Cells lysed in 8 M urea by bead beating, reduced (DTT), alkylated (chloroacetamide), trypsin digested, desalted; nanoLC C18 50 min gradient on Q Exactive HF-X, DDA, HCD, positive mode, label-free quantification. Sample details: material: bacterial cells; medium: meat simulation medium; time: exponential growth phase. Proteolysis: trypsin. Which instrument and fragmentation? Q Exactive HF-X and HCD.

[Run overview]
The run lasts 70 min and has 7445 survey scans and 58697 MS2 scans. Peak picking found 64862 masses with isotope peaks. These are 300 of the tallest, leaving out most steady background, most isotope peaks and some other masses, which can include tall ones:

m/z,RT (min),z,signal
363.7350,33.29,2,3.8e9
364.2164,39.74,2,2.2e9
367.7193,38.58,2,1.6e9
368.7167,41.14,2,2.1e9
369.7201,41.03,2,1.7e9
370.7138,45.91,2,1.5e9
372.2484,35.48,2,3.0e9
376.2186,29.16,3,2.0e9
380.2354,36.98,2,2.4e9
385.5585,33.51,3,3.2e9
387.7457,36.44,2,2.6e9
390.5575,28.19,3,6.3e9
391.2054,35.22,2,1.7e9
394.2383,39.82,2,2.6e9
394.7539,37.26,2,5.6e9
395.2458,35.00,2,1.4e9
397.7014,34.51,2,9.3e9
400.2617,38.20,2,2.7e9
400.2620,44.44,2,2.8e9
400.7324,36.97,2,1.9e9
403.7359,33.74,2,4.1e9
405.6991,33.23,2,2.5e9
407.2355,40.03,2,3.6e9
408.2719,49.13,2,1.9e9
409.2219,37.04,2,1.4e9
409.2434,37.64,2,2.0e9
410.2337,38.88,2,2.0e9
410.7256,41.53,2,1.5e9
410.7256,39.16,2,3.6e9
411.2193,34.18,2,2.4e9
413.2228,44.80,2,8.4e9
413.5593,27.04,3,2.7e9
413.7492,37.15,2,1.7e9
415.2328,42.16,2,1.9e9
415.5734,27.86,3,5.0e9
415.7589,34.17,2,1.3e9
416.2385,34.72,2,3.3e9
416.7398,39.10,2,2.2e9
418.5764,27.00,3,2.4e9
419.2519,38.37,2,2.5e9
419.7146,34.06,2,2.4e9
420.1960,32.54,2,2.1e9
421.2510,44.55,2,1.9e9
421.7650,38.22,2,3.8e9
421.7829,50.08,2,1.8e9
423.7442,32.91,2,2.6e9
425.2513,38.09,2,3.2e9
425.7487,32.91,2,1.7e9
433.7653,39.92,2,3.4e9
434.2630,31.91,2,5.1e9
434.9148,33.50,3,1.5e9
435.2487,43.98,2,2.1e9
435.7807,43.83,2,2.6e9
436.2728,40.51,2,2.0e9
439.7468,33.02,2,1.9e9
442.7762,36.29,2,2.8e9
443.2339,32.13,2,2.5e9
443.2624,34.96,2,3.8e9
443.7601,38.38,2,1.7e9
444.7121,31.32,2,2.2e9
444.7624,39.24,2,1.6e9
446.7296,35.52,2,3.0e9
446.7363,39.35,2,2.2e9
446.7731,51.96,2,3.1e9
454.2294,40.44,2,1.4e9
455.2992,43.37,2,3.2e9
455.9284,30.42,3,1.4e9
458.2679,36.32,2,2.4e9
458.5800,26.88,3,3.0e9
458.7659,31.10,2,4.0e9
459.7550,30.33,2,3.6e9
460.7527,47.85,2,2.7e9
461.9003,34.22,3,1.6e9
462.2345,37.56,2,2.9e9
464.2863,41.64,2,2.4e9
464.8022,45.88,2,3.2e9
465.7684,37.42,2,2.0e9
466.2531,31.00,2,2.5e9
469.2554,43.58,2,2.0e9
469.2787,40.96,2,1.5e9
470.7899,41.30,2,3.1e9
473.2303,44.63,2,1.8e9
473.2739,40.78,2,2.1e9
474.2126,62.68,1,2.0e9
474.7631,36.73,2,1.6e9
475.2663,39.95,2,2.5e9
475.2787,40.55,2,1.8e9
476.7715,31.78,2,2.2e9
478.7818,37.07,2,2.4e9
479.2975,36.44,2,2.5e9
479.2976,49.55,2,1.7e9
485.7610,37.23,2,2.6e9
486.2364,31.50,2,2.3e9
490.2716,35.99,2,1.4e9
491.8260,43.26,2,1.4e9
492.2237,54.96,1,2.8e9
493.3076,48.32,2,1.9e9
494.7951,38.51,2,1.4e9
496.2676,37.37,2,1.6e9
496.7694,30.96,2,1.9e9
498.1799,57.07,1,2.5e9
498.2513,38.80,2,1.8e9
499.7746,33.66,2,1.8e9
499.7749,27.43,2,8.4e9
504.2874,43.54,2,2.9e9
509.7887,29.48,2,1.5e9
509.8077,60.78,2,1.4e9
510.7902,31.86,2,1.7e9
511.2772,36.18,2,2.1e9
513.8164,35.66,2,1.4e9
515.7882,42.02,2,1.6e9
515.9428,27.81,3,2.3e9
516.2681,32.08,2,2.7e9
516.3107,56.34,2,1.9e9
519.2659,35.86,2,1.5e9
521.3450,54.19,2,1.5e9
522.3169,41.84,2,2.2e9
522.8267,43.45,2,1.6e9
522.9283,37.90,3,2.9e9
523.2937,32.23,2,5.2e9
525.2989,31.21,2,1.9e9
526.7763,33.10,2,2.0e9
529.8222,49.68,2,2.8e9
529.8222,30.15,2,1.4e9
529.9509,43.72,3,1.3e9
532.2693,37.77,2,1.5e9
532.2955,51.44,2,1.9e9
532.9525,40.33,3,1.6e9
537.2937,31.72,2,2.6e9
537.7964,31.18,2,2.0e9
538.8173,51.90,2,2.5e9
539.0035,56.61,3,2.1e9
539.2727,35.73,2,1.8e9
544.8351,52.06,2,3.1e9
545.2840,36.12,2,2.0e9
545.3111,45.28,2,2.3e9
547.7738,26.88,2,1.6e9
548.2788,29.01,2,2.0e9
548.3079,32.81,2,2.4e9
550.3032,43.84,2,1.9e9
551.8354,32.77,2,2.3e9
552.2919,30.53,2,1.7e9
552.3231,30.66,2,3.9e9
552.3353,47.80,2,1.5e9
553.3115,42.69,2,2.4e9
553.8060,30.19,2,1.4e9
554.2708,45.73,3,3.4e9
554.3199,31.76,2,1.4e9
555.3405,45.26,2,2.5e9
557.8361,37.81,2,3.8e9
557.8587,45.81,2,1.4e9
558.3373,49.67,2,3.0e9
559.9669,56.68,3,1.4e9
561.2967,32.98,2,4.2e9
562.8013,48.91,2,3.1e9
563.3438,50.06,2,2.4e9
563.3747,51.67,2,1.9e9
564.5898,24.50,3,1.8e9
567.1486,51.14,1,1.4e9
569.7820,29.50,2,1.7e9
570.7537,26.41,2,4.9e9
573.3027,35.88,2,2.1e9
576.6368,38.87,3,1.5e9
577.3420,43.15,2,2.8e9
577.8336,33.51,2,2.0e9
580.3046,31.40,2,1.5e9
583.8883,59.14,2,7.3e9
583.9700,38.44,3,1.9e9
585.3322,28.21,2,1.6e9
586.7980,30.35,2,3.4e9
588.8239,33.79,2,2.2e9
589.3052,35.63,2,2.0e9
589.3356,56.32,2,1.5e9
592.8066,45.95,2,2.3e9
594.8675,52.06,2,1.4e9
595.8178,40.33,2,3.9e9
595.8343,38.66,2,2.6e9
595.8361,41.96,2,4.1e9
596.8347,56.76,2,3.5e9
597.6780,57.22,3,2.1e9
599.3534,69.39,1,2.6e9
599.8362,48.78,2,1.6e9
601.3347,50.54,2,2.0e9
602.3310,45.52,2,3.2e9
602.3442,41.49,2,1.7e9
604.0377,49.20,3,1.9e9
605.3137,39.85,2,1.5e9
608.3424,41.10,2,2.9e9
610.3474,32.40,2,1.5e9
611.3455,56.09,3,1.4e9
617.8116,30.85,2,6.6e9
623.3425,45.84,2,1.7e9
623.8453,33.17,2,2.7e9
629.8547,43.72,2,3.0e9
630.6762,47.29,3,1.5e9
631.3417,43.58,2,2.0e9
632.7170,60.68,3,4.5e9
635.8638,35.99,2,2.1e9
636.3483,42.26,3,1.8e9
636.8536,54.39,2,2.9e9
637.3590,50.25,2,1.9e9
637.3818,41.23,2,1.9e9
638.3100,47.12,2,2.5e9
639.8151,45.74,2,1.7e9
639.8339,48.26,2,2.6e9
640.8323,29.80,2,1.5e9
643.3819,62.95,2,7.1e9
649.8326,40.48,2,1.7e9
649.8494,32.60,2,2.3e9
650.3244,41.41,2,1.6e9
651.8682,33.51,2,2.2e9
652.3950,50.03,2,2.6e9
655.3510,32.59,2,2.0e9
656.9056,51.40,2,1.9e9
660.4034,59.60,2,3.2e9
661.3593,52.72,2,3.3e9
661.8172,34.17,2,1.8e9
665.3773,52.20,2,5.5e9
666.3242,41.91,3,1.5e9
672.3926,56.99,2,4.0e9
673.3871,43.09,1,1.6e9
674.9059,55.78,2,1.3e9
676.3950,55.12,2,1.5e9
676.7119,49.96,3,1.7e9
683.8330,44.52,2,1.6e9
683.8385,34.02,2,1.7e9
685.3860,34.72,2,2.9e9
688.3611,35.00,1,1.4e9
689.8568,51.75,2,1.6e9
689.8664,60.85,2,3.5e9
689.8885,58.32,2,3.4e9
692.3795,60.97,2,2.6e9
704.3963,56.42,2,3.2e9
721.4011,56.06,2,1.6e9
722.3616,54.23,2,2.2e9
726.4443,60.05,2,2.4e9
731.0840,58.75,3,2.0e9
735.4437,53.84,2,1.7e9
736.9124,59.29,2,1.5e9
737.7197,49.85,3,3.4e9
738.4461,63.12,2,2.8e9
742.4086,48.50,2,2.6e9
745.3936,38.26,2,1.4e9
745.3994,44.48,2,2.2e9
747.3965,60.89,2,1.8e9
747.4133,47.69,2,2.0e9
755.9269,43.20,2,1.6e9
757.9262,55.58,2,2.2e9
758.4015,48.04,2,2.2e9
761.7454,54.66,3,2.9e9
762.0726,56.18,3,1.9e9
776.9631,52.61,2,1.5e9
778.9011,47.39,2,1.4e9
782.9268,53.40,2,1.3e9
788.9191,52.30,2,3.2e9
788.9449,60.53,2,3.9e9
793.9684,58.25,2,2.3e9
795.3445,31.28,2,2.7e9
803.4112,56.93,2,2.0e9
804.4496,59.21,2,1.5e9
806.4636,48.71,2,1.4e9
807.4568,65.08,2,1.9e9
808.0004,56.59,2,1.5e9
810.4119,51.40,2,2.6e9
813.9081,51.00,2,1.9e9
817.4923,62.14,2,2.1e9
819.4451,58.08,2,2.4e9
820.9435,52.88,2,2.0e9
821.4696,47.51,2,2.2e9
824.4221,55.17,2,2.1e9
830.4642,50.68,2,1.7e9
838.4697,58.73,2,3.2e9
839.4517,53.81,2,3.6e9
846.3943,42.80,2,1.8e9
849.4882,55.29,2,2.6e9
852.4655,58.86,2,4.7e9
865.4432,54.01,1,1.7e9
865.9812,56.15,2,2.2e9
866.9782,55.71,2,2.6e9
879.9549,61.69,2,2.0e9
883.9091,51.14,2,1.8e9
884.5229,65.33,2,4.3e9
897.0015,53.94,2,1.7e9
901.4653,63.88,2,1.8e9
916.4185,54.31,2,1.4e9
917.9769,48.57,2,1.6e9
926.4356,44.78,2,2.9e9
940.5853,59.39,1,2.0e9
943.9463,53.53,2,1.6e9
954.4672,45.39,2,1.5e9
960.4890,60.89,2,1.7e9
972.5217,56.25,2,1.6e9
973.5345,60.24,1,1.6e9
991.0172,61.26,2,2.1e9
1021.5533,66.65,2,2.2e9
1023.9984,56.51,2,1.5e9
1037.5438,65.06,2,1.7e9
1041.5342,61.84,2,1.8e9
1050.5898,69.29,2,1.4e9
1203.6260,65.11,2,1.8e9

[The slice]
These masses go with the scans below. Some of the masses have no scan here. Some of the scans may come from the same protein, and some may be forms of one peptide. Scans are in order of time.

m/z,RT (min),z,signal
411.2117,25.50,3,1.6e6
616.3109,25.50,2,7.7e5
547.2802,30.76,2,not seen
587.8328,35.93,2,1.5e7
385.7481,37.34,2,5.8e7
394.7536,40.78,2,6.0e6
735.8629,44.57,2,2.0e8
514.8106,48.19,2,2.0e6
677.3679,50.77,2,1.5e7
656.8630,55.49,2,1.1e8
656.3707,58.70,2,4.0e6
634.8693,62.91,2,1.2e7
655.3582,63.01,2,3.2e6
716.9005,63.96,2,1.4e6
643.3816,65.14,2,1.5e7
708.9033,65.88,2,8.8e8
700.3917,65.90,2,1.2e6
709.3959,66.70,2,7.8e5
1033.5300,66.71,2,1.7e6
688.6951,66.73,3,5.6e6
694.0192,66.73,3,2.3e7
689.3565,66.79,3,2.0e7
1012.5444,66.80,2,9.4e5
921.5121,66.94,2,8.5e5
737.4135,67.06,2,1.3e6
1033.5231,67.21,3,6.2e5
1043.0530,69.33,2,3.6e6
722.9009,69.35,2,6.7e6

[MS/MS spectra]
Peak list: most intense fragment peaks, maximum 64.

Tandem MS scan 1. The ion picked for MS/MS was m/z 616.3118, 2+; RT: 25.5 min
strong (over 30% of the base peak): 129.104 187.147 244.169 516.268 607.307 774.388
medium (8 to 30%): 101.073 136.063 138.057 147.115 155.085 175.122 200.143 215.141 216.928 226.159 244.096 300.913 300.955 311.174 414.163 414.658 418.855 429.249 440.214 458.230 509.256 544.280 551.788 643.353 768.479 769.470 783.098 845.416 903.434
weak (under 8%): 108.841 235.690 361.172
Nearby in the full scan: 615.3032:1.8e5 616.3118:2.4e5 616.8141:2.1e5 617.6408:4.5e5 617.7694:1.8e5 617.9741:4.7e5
Peptide call: EAKEMVDNAPK (confidence 0.99)
Fragment assignments:
129.10,y1-H2O
607.31,prec-H2O++
244.17,y2
774.39,y7
516.27,y9++
903.43,y8
147.12,y1
429.25,y4
544.28,y5
551.79,y10++
643.35,y6
226.16,y2-H2O
458.23,b4
311.17,b3-H2O
440.21,b4-H2O
200.14,internal AK

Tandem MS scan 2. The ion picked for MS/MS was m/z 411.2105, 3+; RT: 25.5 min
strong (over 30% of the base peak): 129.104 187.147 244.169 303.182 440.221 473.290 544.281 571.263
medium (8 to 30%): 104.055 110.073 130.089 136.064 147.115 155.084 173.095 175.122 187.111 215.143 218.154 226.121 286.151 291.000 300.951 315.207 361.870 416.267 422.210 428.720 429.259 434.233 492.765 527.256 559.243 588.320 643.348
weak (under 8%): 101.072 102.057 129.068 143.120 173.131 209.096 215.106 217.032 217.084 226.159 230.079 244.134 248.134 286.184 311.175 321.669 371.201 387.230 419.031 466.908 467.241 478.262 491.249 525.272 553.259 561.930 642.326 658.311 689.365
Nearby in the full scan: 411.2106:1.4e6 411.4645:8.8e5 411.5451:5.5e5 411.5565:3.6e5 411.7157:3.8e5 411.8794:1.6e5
The same neutral mass as scan 1, at another charge and at about the same time. Recurring here: that scan's y1, y2, y5 and y6.
Peptide call: EAKEMVDNAPK (confidence 0.99)
Fragment assignments:
129.10,y1-H2O
244.17,y2
544.28,y5
571.26,b5-H2O
440.22,b4-H2O
147.12,y1
173.10,a2
643.35,y6
104.06,immonium M
130.09,y1-NH3
315.21,y3
527.26,y5-NH3
102.06,a1
311.18,b3-H2O
226.16,y2-H2O

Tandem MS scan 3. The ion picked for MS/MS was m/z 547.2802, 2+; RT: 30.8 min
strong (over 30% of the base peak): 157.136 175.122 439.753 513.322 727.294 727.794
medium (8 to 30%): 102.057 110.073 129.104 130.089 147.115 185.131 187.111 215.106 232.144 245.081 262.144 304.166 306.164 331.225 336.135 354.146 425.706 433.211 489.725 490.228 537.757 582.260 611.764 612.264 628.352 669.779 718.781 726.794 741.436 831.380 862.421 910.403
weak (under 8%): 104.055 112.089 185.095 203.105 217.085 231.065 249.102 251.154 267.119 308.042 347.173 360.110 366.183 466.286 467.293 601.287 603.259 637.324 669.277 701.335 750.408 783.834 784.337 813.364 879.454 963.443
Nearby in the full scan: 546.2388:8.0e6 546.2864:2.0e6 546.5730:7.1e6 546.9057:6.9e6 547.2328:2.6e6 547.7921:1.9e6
Peptide call: DVELTSAGSSK (confidence 0.80); alternatively other (confidence 0.20)
Fragment assignments:
187.11,a2
129.10,y1-H2O
147.12,y1
215.11,b2
130.09,y1-NH3
102.06,immonium E
862.42,y9-NH3
879.45,y9
637.32,y7
750.41,y8

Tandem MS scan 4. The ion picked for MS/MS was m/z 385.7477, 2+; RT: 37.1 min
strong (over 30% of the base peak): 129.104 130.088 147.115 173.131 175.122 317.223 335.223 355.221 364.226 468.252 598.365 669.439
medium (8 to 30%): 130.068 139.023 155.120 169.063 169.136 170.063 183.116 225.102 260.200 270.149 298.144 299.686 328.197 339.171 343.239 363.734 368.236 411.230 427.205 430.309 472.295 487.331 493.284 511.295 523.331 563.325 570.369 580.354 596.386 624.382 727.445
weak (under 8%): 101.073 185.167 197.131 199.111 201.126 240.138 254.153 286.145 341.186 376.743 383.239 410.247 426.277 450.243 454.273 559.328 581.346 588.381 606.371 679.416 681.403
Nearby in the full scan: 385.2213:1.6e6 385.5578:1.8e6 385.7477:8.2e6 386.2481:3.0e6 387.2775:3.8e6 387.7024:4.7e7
Peptide call: TVT[-18.0106]GLGLK (confidence 0.60); alternatively T[-18.0106]VTGLGLK (confidence 0.25); alternatively other (confidence 0.15)
Fragment assignments (best match):
129.10,y1-H2O
147.12,y1
130.09,y1-NH3
669.44,y7
335.22,y7++
317.22,y3
173.13,a2
487.33,y5
511.30,b6
493.28,b6-H2O
260.20,y2
430.31,y4
596.39,a7
570.37,y6
624.38,b7
183.12,b2-H2O
454.27,b5
341.19,b4
201.13,b2
376.74,prec-H2O++
606.37,b7-H2O
254.15,internal T[-18.0106]GL
240.14,internal VT[-18.0106]G
426.28,a5

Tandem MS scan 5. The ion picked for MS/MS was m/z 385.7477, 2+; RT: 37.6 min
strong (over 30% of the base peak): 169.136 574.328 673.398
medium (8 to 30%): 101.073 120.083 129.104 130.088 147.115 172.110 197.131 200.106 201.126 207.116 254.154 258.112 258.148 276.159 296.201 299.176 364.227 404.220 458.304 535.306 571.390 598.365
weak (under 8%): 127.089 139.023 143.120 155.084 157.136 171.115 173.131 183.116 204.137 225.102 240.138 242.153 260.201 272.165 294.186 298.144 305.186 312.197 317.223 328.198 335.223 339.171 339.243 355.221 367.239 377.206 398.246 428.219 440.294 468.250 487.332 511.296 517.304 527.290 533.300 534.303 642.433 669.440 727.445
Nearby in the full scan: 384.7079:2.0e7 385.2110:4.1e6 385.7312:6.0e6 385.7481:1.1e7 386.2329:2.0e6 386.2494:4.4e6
Peptide call: TVT[-18.0106]GLGLK (confidence 0.40); alternatively other (confidence 0.60)
Fragment assignments:
129.10,y1-H2O
147.12,y1
130.09,y1-NH3
201.13,b2
173.13,a2
335.22,y7++
260.20,y2
317.22,y3
669.44,y7
183.12,b2-H2O
487.33,y5
511.30,b6

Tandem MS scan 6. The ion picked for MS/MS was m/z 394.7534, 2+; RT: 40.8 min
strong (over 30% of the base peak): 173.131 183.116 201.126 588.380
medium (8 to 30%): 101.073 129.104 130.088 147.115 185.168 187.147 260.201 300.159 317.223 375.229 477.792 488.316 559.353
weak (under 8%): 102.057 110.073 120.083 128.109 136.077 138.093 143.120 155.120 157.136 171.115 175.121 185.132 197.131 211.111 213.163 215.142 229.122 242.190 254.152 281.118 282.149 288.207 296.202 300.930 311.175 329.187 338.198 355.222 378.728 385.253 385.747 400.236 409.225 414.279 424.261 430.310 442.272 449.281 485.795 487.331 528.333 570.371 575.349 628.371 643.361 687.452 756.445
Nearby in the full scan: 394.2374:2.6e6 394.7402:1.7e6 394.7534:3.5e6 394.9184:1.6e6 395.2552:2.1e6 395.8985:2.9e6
Peptide call: TVTGLGLK (confidence 0.99)
Fragment assignments:
173.13,a2
588.38,y6
201.13,b2
183.12,b2-H2O
129.10,y1-H2O
260.20,y2
147.12,y1
130.09,y1-NH3
317.22,y3
487.33,y5
329.19,internal TGLG
430.31,y4
687.45,y7
385.75,prec-H2O++
143.12,internal GL-CO
242.19,y2-H2O
171.12,internal GL
570.37,y6-H2O
Apparently also in the isolation window: LVTLLDKPAGR [z=3] - y1 175.12, b2 213.16, y4 400.24, y5 528.33, y6 643.36, y7 756.45

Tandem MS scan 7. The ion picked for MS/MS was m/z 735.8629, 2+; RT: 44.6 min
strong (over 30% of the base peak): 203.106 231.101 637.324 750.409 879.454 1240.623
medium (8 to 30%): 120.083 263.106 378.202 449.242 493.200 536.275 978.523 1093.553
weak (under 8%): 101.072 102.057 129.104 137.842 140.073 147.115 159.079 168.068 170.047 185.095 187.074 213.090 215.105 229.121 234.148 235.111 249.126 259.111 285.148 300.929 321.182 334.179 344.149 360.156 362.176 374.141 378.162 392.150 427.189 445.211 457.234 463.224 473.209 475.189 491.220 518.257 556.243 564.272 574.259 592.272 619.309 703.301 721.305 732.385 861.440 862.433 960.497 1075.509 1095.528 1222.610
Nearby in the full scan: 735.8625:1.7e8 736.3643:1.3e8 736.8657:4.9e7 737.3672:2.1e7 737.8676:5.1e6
Peptide call: TEFDVELTSAGSSK (confidence 0.99)
Fragment assignments:
231.10,b2
203.11,a2
879.45,y9
1240.62,y12
750.41,y8
637.32,y7
1093.55,y11
978.52,y10
536.28,y6
493.20,b4
120.08,immonium F
263.11,internal FD
449.24,y5
378.20,y4
861.44,y9-H2O
362.18,internal FDV
574.26,b5-H2O
491.22,internal EFDV
475.19,b4-H2O
234.15,y2
592.27,b5
564.27,a5
321.18,y3
235.11,internal FD-CO
229.12,internal VE
392.15,internal EFD
213.09,b2-H2O
344.15,internal DVE
374.14,internal EFD-H2O
703.30,b6-H2O
1222.61,y12-H2O
862.43,y9-NH3
1075.51,b10-H2O
619.31,y7-H2O
159.08,internal SA
147.12,y1
102.06,immonium E
215.11,internal DV
129.10,y1-H2O
457.23,internal DVEL

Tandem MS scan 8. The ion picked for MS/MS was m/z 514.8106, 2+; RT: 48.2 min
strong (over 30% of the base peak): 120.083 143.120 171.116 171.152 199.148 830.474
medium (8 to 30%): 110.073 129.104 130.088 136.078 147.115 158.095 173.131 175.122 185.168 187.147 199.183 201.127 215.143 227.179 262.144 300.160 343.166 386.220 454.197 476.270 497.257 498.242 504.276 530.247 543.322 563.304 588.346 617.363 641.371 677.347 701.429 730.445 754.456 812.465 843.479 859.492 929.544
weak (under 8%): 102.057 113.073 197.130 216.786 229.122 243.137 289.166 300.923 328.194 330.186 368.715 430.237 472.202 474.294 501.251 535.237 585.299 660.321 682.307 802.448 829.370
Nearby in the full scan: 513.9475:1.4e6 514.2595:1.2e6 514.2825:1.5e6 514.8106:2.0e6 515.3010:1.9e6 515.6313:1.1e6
Peptide call: VVELNDLVK (confidence 0.99)
Fragment assignments:
171.15,a2
830.47,y7
199.15,b2
701.43,y6
129.10,y1-H2O
147.12,y1
929.54,y8
812.47,y7-H2O
588.35,y5
130.09,y1-NH3
343.17,internal LND
102.06,immonium E
328.19,b3
474.29,y4

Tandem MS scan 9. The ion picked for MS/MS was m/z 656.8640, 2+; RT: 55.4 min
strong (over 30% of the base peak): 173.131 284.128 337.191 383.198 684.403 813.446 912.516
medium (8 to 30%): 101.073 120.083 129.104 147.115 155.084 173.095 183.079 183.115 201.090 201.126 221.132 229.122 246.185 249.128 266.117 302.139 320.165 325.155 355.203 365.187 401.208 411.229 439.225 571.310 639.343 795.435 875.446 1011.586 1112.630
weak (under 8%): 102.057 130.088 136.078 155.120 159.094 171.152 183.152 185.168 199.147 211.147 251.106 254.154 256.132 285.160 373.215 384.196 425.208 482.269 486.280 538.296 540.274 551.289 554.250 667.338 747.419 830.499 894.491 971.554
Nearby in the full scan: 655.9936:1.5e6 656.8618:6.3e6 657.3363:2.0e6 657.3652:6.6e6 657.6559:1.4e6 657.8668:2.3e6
Peptide call: EATVVELN[-17.0265]DLVK (confidence 0.70); alternatively other (confidence 0.30)
Fragment assignments:
912.52,y8
813.45,y7
284.13,b3-H2O
173.13,internal TV-CO
383.20,b4-H2O
684.40,y6
201.09,b2
302.14,b3
201.13,internal TV
173.10,a2
1011.59,y9
183.08,b2-H2O
147.12,y1
1112.63,y10
229.12,internal VE
795.44,y7-H2O
129.10,y1-H2O
183.12,internal TV-H2O
401.21,b4
439.23,internal VELN[-17.0265]
246.19,y2
482.27,b5-H2O
130.09,y1-NH3
171.15,internal VV-CO
102.06,a1
425.21,internal N[-17.0265]DLV
373.22,a4
199.15,internal VV

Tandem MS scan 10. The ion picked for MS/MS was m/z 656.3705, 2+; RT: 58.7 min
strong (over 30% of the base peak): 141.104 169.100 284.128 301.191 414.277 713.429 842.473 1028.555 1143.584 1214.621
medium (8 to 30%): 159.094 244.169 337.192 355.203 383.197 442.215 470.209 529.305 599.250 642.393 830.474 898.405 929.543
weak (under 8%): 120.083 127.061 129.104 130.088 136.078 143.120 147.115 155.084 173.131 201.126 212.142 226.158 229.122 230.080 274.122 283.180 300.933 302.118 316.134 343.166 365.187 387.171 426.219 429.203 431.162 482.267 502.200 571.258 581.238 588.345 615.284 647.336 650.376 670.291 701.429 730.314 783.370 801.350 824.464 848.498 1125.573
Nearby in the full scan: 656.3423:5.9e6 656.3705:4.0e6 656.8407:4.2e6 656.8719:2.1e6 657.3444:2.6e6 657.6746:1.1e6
Against scan 8, the neutral mass is about 283.12 Da heavier. The peaks in common include that scan's y1, y5, y6, y7 and y8. Moved by the same mass: scan 8's b2 to 482.27 (b5 here).
Peptide call: EAT[-18.0106]VVELNDLVK (confidence 0.55); alternatively E[-18.0106]ATVVELNDLVK (confidence 0.35); alternatively other (confidence 0.10)
Fragment assignments (best match):
284.13,b3
830.47,y7
383.20,b4
929.54,y8
355.20,a4
365.19,b4-H2O
147.12,y1
701.43,y6
129.10,y1-H2O
482.27,b5
588.35,y5
130.09,y1-NH3

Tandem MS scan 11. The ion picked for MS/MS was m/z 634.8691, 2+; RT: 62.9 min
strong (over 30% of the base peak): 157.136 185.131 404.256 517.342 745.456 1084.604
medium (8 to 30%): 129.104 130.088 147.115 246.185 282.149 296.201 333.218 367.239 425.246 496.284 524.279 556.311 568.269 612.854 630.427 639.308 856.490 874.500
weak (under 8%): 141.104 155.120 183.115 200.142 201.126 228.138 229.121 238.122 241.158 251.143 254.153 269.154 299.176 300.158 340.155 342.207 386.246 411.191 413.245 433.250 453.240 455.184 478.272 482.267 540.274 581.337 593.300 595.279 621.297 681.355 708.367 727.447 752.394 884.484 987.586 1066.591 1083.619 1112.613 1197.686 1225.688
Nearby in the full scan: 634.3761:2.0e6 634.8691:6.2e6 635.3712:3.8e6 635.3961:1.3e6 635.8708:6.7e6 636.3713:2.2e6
Peptide call: ALN[-17.0265]IEDIIASVK (confidence 0.75); alternatively other (confidence 0.25)
Fragment assignments:
157.14,a2
745.46,y7
1084.60,y10
185.13,b2
404.26,y4
517.34,y5
333.22,y3
147.12,y1
630.43,y6
282.15,b3
856.49,y8-H2O
246.19,y2
496.28,a5
874.50,y8
129.10,y1-H2O
130.09,y1-NH3
639.31,b6
524.28,b5
340.16,internal N[-17.0265]IE
752.39,b7
453.24,internal LN[-17.0265]IE
455.18,internal N[-17.0265]IED
342.21,internal DII
386.25,y4-H2O
987.59,y9
1066.59,y10-H2O
201.13,internal DI-CO
229.12,internal DI
621.30,b6-H2O
413.25,internal DIIA
254.15,a3
1197.69,y11
727.45,y7-H2O

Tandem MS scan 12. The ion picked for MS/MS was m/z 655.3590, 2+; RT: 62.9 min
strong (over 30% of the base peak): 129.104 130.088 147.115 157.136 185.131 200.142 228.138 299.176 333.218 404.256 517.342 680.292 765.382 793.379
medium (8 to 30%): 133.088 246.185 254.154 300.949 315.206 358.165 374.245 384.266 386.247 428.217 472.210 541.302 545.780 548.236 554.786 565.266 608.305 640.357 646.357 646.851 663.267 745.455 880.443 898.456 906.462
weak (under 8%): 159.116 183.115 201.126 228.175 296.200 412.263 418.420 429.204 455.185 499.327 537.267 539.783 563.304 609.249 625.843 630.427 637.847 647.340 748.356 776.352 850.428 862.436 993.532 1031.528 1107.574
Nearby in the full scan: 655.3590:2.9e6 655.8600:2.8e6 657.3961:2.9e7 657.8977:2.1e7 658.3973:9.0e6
Peptide call: ALNIEDIIASVK, carrying an aluminium ion in place of three protons (+23.958 Da) at an undetermined site (confidence 0.90)
Fragment assignments:
157.14,a2
680.29,b6
299.18,b3
147.12,y1
185.13,b2
404.26,y4
793.38,b7
333.22,y3
765.38,a7
517.34,y5
130.09,y1-NH3
200.14,internal LN-CO
228.14,internal LN
129.10,y1-H2O
246.19,y2
646.85,prec-NH3++
384.27,a4
646.36,prec-H2O++
315.21,y3-H2O
386.25,y4-H2O
565.27,b5
745.46,y7
906.46,b8
880.44,y8-H2O
548.24,b5-NH3
663.27,b6-NH3
898.46,y8
554.79,y10-NH3++
776.35,b7-NH3
537.27,a5
412.26,b4
993.53,y9-H2O
228.18,y2-H2O
1107.57,y10-H2O
499.33,y5-H2O
630.43,y6

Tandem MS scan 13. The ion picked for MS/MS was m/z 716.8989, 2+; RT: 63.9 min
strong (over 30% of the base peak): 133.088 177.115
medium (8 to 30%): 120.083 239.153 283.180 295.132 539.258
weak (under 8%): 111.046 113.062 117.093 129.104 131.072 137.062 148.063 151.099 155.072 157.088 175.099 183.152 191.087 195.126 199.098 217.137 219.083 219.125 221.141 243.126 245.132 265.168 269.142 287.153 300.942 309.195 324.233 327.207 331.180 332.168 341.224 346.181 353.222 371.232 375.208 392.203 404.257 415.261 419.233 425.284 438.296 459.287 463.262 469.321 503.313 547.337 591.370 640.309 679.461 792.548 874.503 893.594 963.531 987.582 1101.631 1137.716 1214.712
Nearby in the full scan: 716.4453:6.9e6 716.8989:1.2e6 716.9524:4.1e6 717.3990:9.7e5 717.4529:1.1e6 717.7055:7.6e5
Peptide call: M[+15.9949]ALNIEDIIASVK (confidence 0.90)
Fragment assignments:
219.08,b2
191.09,a2
332.17,b3
874.50,y8
1101.63,y10
987.58,y9
404.26,y4
1214.71,y11
129.10,y1-H2O
Apparently also in the isolation window: KQIVPIITPFFE [z=2] - y1 148.06, y2 295.13, b4 469.32, y4 539.26, y5 640.31, b6 679.46, b7 792.55, b8 893.59, y8 963.53, b10 1137.72

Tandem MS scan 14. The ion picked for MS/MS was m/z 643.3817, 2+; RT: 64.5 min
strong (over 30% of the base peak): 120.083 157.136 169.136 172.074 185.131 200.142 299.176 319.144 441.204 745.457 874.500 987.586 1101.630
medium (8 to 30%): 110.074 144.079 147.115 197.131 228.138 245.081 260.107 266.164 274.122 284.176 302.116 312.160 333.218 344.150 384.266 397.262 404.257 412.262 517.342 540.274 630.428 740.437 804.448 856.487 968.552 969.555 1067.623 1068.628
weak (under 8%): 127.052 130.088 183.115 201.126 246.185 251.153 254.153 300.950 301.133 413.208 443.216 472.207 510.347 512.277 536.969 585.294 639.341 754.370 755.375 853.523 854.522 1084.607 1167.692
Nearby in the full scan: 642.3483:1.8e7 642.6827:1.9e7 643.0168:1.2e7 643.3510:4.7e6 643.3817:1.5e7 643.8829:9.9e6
Against scan 12, the neutral mass is about 23.95 Da lighter. Shared peaks include scan 12's b4, y1, y2, y3, y4, y5, y6 and y7. Moved by the same mass: that scan's y8 to 874.50.
Peptide call: ALNIEDIIASVK (confidence 0.99)
Fragment assignments:
874.50,y8
157.14,a2
299.18,b3
185.13,b2
200.14,internal LN-CO
1101.63,y10
745.46,y7
987.59,y9
228.14,internal LN
404.26,y4
333.22,y3
517.34,y5
147.12,y1
630.43,y6
384.27,a4
856.49,y8-H2O
245.08,internal ED
412.26,b4
1084.61,y10-NH3
246.19,y2
130.09,y1-NH3
Apparently also in the isolation window: NGFPVDEVVDLTEILHK [z=3] - b2 172.07, y2 284.18, b3 319.14, y3 397.26, y4 510.35, y6 740.44, y7 853.52, y8 968.55, y9 1067.62

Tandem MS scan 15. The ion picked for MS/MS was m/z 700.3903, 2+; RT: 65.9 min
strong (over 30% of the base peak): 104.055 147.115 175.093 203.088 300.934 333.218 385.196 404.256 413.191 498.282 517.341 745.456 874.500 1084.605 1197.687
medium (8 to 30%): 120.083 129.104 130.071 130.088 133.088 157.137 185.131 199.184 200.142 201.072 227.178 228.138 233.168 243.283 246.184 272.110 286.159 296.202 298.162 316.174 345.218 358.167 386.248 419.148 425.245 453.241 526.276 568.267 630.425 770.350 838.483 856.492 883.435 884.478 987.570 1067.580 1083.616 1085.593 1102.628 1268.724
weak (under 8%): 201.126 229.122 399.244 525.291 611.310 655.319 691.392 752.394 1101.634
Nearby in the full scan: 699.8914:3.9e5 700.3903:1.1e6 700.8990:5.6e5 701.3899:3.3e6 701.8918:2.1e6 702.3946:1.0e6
Relative to scan 14, this peptide measures about 114.02 Da heavier. The peaks in common include that scan's y1, y2, y3, y4, y5, y6, y7 and y8. Moved by the same mass: scan 14's b3 to 413.19 (b4 here), b4 to 526.28 (b5 here).
Peptide call: MALN[-17.0265]IEDIIASVK (confidence 0.75); alternatively other (confidence 0.25)
Fragment assignments:
874.50,y8
203.09,b2
175.09,a2
385.20,a4
745.46,y7
413.19,b4
404.26,y4
104.06,immonium M
1197.69,y11
333.22,y3
147.12,y1
1084.61,y10
517.34,y5
498.28,a5
630.43,y6
856.49,y8-H2O
298.16,b3-H2O
526.28,b5
246.18,y2
316.17,b3
129.10,y1-H2O
1268.72,y12
157.14,internal AL-CO
130.09,y1-NH3
185.13,internal AL
770.35,b7
883.44,b8
358.17,internal IED
1067.58,y10-NH3
453.24,internal LN[-17.0265]IE
386.25,y4-H2O
227.18,internal II
199.18,internal II-CO
201.13,internal DI-CO
655.32,b6
229.12,internal DI

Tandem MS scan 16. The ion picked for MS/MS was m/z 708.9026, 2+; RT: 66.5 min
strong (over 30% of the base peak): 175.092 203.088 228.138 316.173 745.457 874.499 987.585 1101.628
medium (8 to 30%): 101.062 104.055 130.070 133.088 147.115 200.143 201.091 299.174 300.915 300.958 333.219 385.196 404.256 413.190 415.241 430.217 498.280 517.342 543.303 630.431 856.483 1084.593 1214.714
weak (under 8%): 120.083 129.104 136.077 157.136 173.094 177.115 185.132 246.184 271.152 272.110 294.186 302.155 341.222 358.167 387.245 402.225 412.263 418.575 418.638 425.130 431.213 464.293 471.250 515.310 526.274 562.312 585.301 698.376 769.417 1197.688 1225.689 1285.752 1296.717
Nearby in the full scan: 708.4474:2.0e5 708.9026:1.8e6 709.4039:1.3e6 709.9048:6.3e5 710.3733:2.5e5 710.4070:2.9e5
Compared with scan 13, the neutral mass is about 15.99 Da lighter. The peaks in common include scan 13's y4, y8, y9, y10 and y11. Moved by the same mass: that scan's b2 to 203.09, b3 to 316.17.
Peptide call: MALNIEDIIASVK (confidence 0.99)
Fragment assignments:
203.09,b2
874.50,y8
1101.63,y10
175.09,a2
987.59,y9
228.14,internal LN
745.46,y7
316.17,b3
430.22,b4
404.26,y4
104.06,immonium M
333.22,y3
1214.71,y11
517.34,y5
200.14,internal LN-CO
147.12,y1
299.17,internal ALN
630.43,y6
413.19,b4-NH3
543.30,b5
856.48,y8-H2O
1084.59,y10-NH3
157.14,internal AL-CO
1285.75,y12
526.27,b5-NH3
185.13,internal AL
412.26,internal ALNI
246.18,y2
471.25,internal IEDI
341.22,internal LNI
1197.69,y11-NH3
402.23,a4
515.31,a5
358.17,internal IED
129.10,y1-H2O

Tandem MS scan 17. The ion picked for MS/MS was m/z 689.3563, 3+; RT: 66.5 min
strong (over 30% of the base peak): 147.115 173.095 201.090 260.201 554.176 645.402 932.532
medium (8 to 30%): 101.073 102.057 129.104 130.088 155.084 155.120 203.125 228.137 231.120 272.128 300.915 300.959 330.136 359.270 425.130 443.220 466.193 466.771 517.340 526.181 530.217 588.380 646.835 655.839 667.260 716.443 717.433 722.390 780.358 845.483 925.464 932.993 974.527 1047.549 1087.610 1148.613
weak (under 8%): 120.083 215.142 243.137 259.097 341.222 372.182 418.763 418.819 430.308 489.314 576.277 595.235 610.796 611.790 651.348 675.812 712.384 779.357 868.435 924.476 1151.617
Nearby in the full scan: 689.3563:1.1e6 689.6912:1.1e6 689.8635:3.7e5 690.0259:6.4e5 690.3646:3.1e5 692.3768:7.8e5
Peptide call: AEAEEILAQLEEAGASAVIK + an aluminium ion in place of three protons (+23.958 Da) (site open) (confidence 0.90)
Fragment assignments:
173.10,a2
201.09,b2
645.40,y7
260.20,y2
554.18,b5
147.12,y1
716.44,y8
102.06,immonium E
845.48,y9
974.53,y10
667.26,b6
330.14,internal EAE
272.13,b3
517.34,y5
130.09,y1-NH3
443.22,internal LEEA
129.10,y1-H2O
1087.61,y11
588.38,y6
359.27,y3
526.18,a5
101.07,immonium Q
243.14,internal LE
372.18,internal LEE
430.31,y4
259.10,internal EE
215.14,internal LE-CO
924.48,y18-H2O++

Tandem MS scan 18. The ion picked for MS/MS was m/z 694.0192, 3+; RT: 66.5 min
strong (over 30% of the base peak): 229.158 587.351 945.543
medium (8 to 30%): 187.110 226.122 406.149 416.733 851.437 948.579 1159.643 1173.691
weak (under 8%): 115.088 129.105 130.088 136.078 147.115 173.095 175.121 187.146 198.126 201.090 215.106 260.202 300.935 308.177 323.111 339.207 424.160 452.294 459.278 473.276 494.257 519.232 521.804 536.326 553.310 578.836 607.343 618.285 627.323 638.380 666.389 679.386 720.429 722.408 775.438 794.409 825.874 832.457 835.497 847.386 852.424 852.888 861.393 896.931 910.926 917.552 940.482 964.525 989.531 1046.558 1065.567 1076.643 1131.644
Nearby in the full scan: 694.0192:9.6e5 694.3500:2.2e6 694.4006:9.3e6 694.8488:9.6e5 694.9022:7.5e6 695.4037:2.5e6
Peptide call: no peptide assigned

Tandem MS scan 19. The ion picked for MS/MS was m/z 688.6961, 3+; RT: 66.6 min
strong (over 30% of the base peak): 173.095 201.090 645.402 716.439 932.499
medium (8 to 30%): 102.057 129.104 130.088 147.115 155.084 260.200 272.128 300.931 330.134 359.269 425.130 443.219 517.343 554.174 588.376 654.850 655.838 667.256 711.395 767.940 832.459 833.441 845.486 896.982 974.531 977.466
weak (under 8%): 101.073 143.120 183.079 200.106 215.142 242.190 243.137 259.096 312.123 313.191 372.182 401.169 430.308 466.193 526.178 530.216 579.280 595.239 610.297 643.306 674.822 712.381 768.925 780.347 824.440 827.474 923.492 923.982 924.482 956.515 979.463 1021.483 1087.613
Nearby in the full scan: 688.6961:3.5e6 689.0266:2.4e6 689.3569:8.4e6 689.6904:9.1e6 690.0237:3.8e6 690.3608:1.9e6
Peptide call: no peptide assigned

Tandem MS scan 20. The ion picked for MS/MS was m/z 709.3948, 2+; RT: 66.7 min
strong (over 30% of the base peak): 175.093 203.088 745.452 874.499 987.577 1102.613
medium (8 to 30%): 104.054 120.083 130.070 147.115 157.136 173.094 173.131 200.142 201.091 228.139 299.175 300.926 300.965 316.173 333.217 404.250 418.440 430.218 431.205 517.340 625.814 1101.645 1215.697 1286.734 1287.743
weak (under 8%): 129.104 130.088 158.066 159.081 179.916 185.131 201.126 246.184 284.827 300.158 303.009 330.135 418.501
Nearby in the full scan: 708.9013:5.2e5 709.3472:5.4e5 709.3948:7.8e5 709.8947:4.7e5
Against scan 16, this peptide measures about 0.98 Da heavier. The peaks in common include scan 16's b3, y1, y2, y3, y5, y7, y8 and y9. Moved by the same mass: scan 16's b4 to 431.21, y10 to 1102.61, y11 to 1215.70, y12 to 1286.73.
Peptide call: MALN[+0.9840]IEDIIASVK (confidence 0.99)
Fragment assignments:
203.09,b2
874.50,y8
175.09,a2
987.58,y9
1102.61,y10
745.45,y7
316.17,b3
104.05,immonium M
1215.70,y11
431.21,b4
517.34,y5
333.22,y3
147.12,y1
157.14,internal AL-CO
1287.74,y12 M+1
1286.73,y12
129.10,y1-H2O
300.16,internal ALN[+0.9840]
246.18,y2
185.13,internal AL
130.09,y1-NH3

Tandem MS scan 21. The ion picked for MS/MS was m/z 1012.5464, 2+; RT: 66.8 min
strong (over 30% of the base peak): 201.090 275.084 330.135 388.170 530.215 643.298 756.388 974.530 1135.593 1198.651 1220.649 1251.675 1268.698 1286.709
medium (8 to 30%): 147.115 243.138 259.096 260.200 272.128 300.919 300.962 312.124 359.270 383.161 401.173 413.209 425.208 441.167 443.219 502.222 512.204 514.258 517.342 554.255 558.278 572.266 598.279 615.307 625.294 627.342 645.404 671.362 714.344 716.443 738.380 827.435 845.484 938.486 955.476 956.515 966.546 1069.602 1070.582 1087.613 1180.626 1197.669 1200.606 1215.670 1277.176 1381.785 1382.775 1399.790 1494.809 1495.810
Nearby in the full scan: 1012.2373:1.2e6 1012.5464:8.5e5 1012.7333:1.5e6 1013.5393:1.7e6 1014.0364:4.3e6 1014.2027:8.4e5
Relative to scan 17, the neutral mass is about 41.97 Da lighter. Shared peaks include that scan's b3, y1, y2, y3, y5, y7, y8 and y9.
Peptide call: AEAEEILAQLE[-18.0106]EAGASAVIK (confidence 0.65); alternatively other (confidence 0.35)
Fragment assignments:
643.30,b6
201.09,b2
530.22,b5
1268.70,y13
330.14,internal EAE
756.39,b7
1251.68,y13-NH3
1069.60,y11
827.44,b8
272.13,b3
1197.67,y12
401.17,b4
956.52,y10
645.40,y7
1381.79,y14
517.34,y5
512.20,b5-H2O
443.22,internal AEEI
615.31,a6
716.44,y8
625.29,b6-H2O
845.48,y9
260.20,y2
738.38,b7-H2O
259.10,internal EE
425.21,internal LE[-18.0106]EA
1180.63,y12-NH3
147.12,y1
955.48,b9
383.16,b4-H2O
312.12,internal E[-18.0106]EA
359.27,y3
502.22,a5
243.14,internal EI

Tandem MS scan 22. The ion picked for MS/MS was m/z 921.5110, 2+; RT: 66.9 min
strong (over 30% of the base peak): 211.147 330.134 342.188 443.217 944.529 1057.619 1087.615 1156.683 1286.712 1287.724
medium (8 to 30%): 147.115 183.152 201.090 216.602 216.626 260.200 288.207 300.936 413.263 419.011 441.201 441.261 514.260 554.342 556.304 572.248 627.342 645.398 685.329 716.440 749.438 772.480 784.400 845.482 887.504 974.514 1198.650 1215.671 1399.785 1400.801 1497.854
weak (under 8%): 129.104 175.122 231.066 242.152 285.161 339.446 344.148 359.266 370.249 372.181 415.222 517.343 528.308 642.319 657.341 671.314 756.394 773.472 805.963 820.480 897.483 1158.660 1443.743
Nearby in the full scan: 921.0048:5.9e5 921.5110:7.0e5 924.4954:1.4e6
Against scan 17, this peptide measures about 224.04 Da lighter. Shared peaks include that scan's y2, y3, y5, y7, y8, y9, y10 and y11. Shifted by that mass: scan 17's b5 to 330.13 (b3 here), b6 to 443.22 (b4 here).
Peptide call: AEEILAQLEEAGASAVIK (confidence 0.99)
Fragment assignments:
330.13,b3
443.22,b4
1287.72,y13 M+1
1286.71,y13
1087.62,y11
974.51,y10
201.09,b2
1215.67,y12
645.40,y7
845.48,y9
1400.80,y14 M+1
1399.79,y14
147.12,y1
716.44,y8
627.34,b6
1198.65,y12-NH3
556.30,b5
260.20,y2
517.34,y5
372.18,internal EEI
528.31,a5
415.22,a4
129.10,y1-H2O
359.27,y3

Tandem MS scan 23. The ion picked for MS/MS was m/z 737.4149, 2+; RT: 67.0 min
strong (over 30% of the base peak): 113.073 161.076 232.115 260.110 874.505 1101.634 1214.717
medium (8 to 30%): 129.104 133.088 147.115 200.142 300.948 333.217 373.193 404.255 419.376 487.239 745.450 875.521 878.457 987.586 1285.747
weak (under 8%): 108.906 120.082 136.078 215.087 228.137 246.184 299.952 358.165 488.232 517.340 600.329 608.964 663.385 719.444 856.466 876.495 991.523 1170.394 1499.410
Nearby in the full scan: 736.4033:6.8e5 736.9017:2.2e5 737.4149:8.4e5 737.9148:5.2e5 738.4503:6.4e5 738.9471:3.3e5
Relative to scan 16, this peptide measures about 57.02 Da heavier. Recurring here: that scan's y4, y5, y7, y8, y9, y10, y11 and y12. Moved by the same mass: that scan's b2 to 260.11, b3 to 373.19, b4 to 487.24, b5 to 600.33.
Peptide call: [+57.0215]-MALNIEDIIASVK (confidence 0.80); alternatively M[+57.0215]ALNIEDIIASVK (confidence 0.10)
Fragment assignments (best match):
260.11,b2
232.12,a2
161.08,a1
1101.63,y10
1214.72,y11
874.51,y8
987.59,y9
373.19,b3
487.24,b4
404.26,y4
147.12,y1
333.22,y3
1285.75,y12
745.45,y7
200.14,internal LN-CO
129.10,y1-H2O
228.14,internal LN
517.34,y5
600.33,b5
358.17,internal IED
246.18,y2

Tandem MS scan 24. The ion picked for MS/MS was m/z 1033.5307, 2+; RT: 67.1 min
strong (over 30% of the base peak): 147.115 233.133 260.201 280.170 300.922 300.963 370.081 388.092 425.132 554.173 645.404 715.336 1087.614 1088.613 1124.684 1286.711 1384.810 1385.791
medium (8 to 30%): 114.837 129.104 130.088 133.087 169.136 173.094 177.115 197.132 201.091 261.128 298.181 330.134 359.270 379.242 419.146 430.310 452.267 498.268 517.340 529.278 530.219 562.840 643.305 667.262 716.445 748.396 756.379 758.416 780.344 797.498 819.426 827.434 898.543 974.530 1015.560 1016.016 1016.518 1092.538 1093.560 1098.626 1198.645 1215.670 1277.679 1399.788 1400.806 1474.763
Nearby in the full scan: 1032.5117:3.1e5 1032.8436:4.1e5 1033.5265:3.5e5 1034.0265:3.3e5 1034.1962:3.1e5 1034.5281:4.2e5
The same neutral mass as scan 17, at another charge. A modification may sit on another residue here, which would move the fragments between the two sites. Recurring here: scan 17's y2, y3, y4, y5, y7, y8, y10 and y11.
Peptide call: AEAEEILAQLEEAGASAVIK with an aluminium ion in place of three protons (+23.958 Da) (unlocalised) (confidence 0.90)
Fragment assignments:
554.17,b5
425.13,b4
147.12,y1
260.20,y2
1286.71,y13
1088.61,y11 M+1
645.40,y7
1087.61,y11
667.26,b6
130.09,y1-NH3
716.45,y8
359.27,y3
129.10,y1-H2O
517.34,y5
1215.67,y12
201.09,b2
330.13,internal EEA
430.31,y4
780.34,b7
1399.79,y14
974.53,y10
173.09,a2
1092.54,b10
1198.65,y12-NH3

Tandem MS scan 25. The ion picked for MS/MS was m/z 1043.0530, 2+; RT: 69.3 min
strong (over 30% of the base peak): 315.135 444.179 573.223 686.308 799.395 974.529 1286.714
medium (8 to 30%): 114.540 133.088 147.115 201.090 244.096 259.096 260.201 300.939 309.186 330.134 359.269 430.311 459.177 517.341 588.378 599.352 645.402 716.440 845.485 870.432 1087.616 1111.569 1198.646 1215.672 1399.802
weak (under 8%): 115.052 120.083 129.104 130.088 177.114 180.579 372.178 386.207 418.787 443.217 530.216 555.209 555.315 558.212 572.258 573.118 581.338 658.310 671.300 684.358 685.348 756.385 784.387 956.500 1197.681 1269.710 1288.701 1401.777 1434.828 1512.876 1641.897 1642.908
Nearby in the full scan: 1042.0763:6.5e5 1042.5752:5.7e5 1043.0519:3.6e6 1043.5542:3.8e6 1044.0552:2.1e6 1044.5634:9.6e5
Relative to scan 17, this peptide measures about 19.04 Da heavier. Recurring here: scan 17's y4, y5, y6, y7, y8, y9, y10 and y11. Moved by the same mass: that scan's b5 to 573.22, b6 to 686.31.
Peptide call: [+43.0058]-AEAEEILAQLEEAGASAVIK (confidence 0.90)
Fragment assignments:
573.22,b5
686.31,b6
444.18,b4
1286.71,y13
315.14,b3
974.53,y10
799.40,b7
1087.62,y11
1399.80,y14
645.40,y7
1215.67,y12
330.13,internal EAE
260.20,y2
845.49,y9
517.34,y5
870.43,b8
244.10,b2
716.44,y8
147.12,y1
459.18,internal EAEE
259.10,internal EE
1198.65,y12-NH3
359.27,y3
1111.57,b10
201.09,internal EA
430.31,y4
588.38,y6
130.09,y1-NH3
129.10,y1-H2O
555.21,b5-H2O
1512.88,y15
115.05,b1
443.22,internal AEEI
658.31,a6

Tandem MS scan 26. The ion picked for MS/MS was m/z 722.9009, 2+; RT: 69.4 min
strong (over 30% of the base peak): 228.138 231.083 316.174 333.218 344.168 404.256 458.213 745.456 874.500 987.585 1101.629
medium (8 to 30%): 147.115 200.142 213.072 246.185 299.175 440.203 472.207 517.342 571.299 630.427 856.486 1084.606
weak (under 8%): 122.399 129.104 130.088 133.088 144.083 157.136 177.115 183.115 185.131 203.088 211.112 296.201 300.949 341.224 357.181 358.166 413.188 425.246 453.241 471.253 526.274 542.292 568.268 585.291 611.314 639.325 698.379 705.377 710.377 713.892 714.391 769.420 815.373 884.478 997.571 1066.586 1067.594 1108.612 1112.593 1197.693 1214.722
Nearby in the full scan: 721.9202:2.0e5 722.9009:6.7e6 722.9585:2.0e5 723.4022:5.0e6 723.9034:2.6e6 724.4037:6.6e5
Against scan 16, the neutral mass is about 28.00 Da heavier. The peaks in common include scan 16's y4, y5, y6, y7, y8, y9, y10 and y11. Shifted by that mass: scan 16's b2 to 231.08, b3 to 344.17, b4 to 458.21, b5 to 571.30.
Peptide call: [+27.9949]-MALNIEDIIASVK (confidence 0.85); alternatively other (confidence 0.15)
Fragment assignments:
874.50,y8
344.17,b3
1101.63,y10
231.08,b2
987.59,y9
228.14,internal LN
404.26,y4
745.46,y7
316.17,a3
458.21,b4
333.22,y3
517.34,y5
571.30,b5
200.14,internal LN-CO
1084.61,y10-NH3
147.12,y1
630.43,y6
440.20,b4-H2O
213.07,b2-H2O
246.19,y2
856.49,y8-H2O
472.21,internal NIED
299.18,internal ALN
130.09,y1-NH3
714.39,prec-NH3++
358.17,internal IED
713.89,prec-H2O++
471.25,internal IEDI
1214.72,y11
157.14,internal AL-CO
1197.69,y11-NH3
129.10,y1-H2O
185.13,internal AL
203.09,a2
341.22,internal LNI
815.37,b7
357.18,internal NIE

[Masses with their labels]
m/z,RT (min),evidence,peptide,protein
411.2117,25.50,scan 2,EAKEMVDNAPK,rplL
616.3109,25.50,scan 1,EAKEMVDNAPK,rplL
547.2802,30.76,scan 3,DVELTSAGSSK (uncertain),"rplL, if the peptide is right"
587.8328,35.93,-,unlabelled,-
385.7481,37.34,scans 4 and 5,TVT[-18.0106]GLGLK (site uncertain),rplL
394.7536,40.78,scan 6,TVTGLGLK,rplL
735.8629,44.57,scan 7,TEFDVELTSAGSSK,rplL
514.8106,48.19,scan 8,VVELNDLVK,rplL
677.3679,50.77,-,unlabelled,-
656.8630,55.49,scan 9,EATVVELN[-17.0265]DLVK (uncertain),"rplL, if the peptide is right"
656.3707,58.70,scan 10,EAT[-18.0106]VVELNDLVK (site uncertain),rplL
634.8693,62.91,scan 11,ALN[-17.0265]IEDIIASVK (uncertain),"rplL, if the peptide is right"
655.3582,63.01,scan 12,"ALNIEDIIASVK, carrying an aluminium ion in place of three protons (+23.958 Da) at an undetermined site",rplL
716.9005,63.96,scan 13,M[+15.9949]ALNIEDIIASVK,rplL
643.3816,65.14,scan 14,ALNIEDIIASVK,rplL
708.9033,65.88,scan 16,MALNIEDIIASVK,rplL
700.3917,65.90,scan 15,MALN[-17.0265]IEDIIASVK (uncertain),"rplL, if the peptide is right"
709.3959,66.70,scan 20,MALN[+0.9840]IEDIIASVK,rplL
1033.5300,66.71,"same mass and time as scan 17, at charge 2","AEAEEILAQLEEAGASAVIK and an aluminium ion in place of three protons (+23.958 Da), position not fixed by the fragments",rplL
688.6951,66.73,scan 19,unlabelled,-
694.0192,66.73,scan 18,unlabelled,-
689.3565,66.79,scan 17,AEAEEILAQLEEAGASAVIK + an aluminium ion in place of three protons (+23.958 Da) (site open),rplL
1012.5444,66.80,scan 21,AEAEEILAQLE[-18.0106]EAGASAVIK (uncertain),"rplL, if the peptide is right"
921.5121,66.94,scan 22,AEEILAQLEEAGASAVIK,rplL
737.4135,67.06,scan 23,[+57.0215]-MALNIEDIIASVK (site uncertain),rplL
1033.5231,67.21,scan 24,"AEAEEILAQLEEAGASAVIK and an aluminium ion in place of three protons (+23.958 Da), position not fixed by the fragments",rplL
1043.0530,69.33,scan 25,[+43.0058]-AEAEEILAQLEEAGASAVIK,rplL
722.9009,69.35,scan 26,[+27.9949]-MALNIEDIIASVK,rplL

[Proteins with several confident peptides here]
- Scans 1, 2, 4, 6, 7, 8, 10, 12, 13, 14, 16, 17, 20, 22, 23, 24, 25 and 26: 9 peptides of Large ribosomal subunit protein bL12 (rplL, A0A1D2L462). These scans cover residues 1-25, 52-65, 74-92 and 101-120 of its 120 residues. Scans 3, 5, 9, 11, 15 and 21 may belong here too.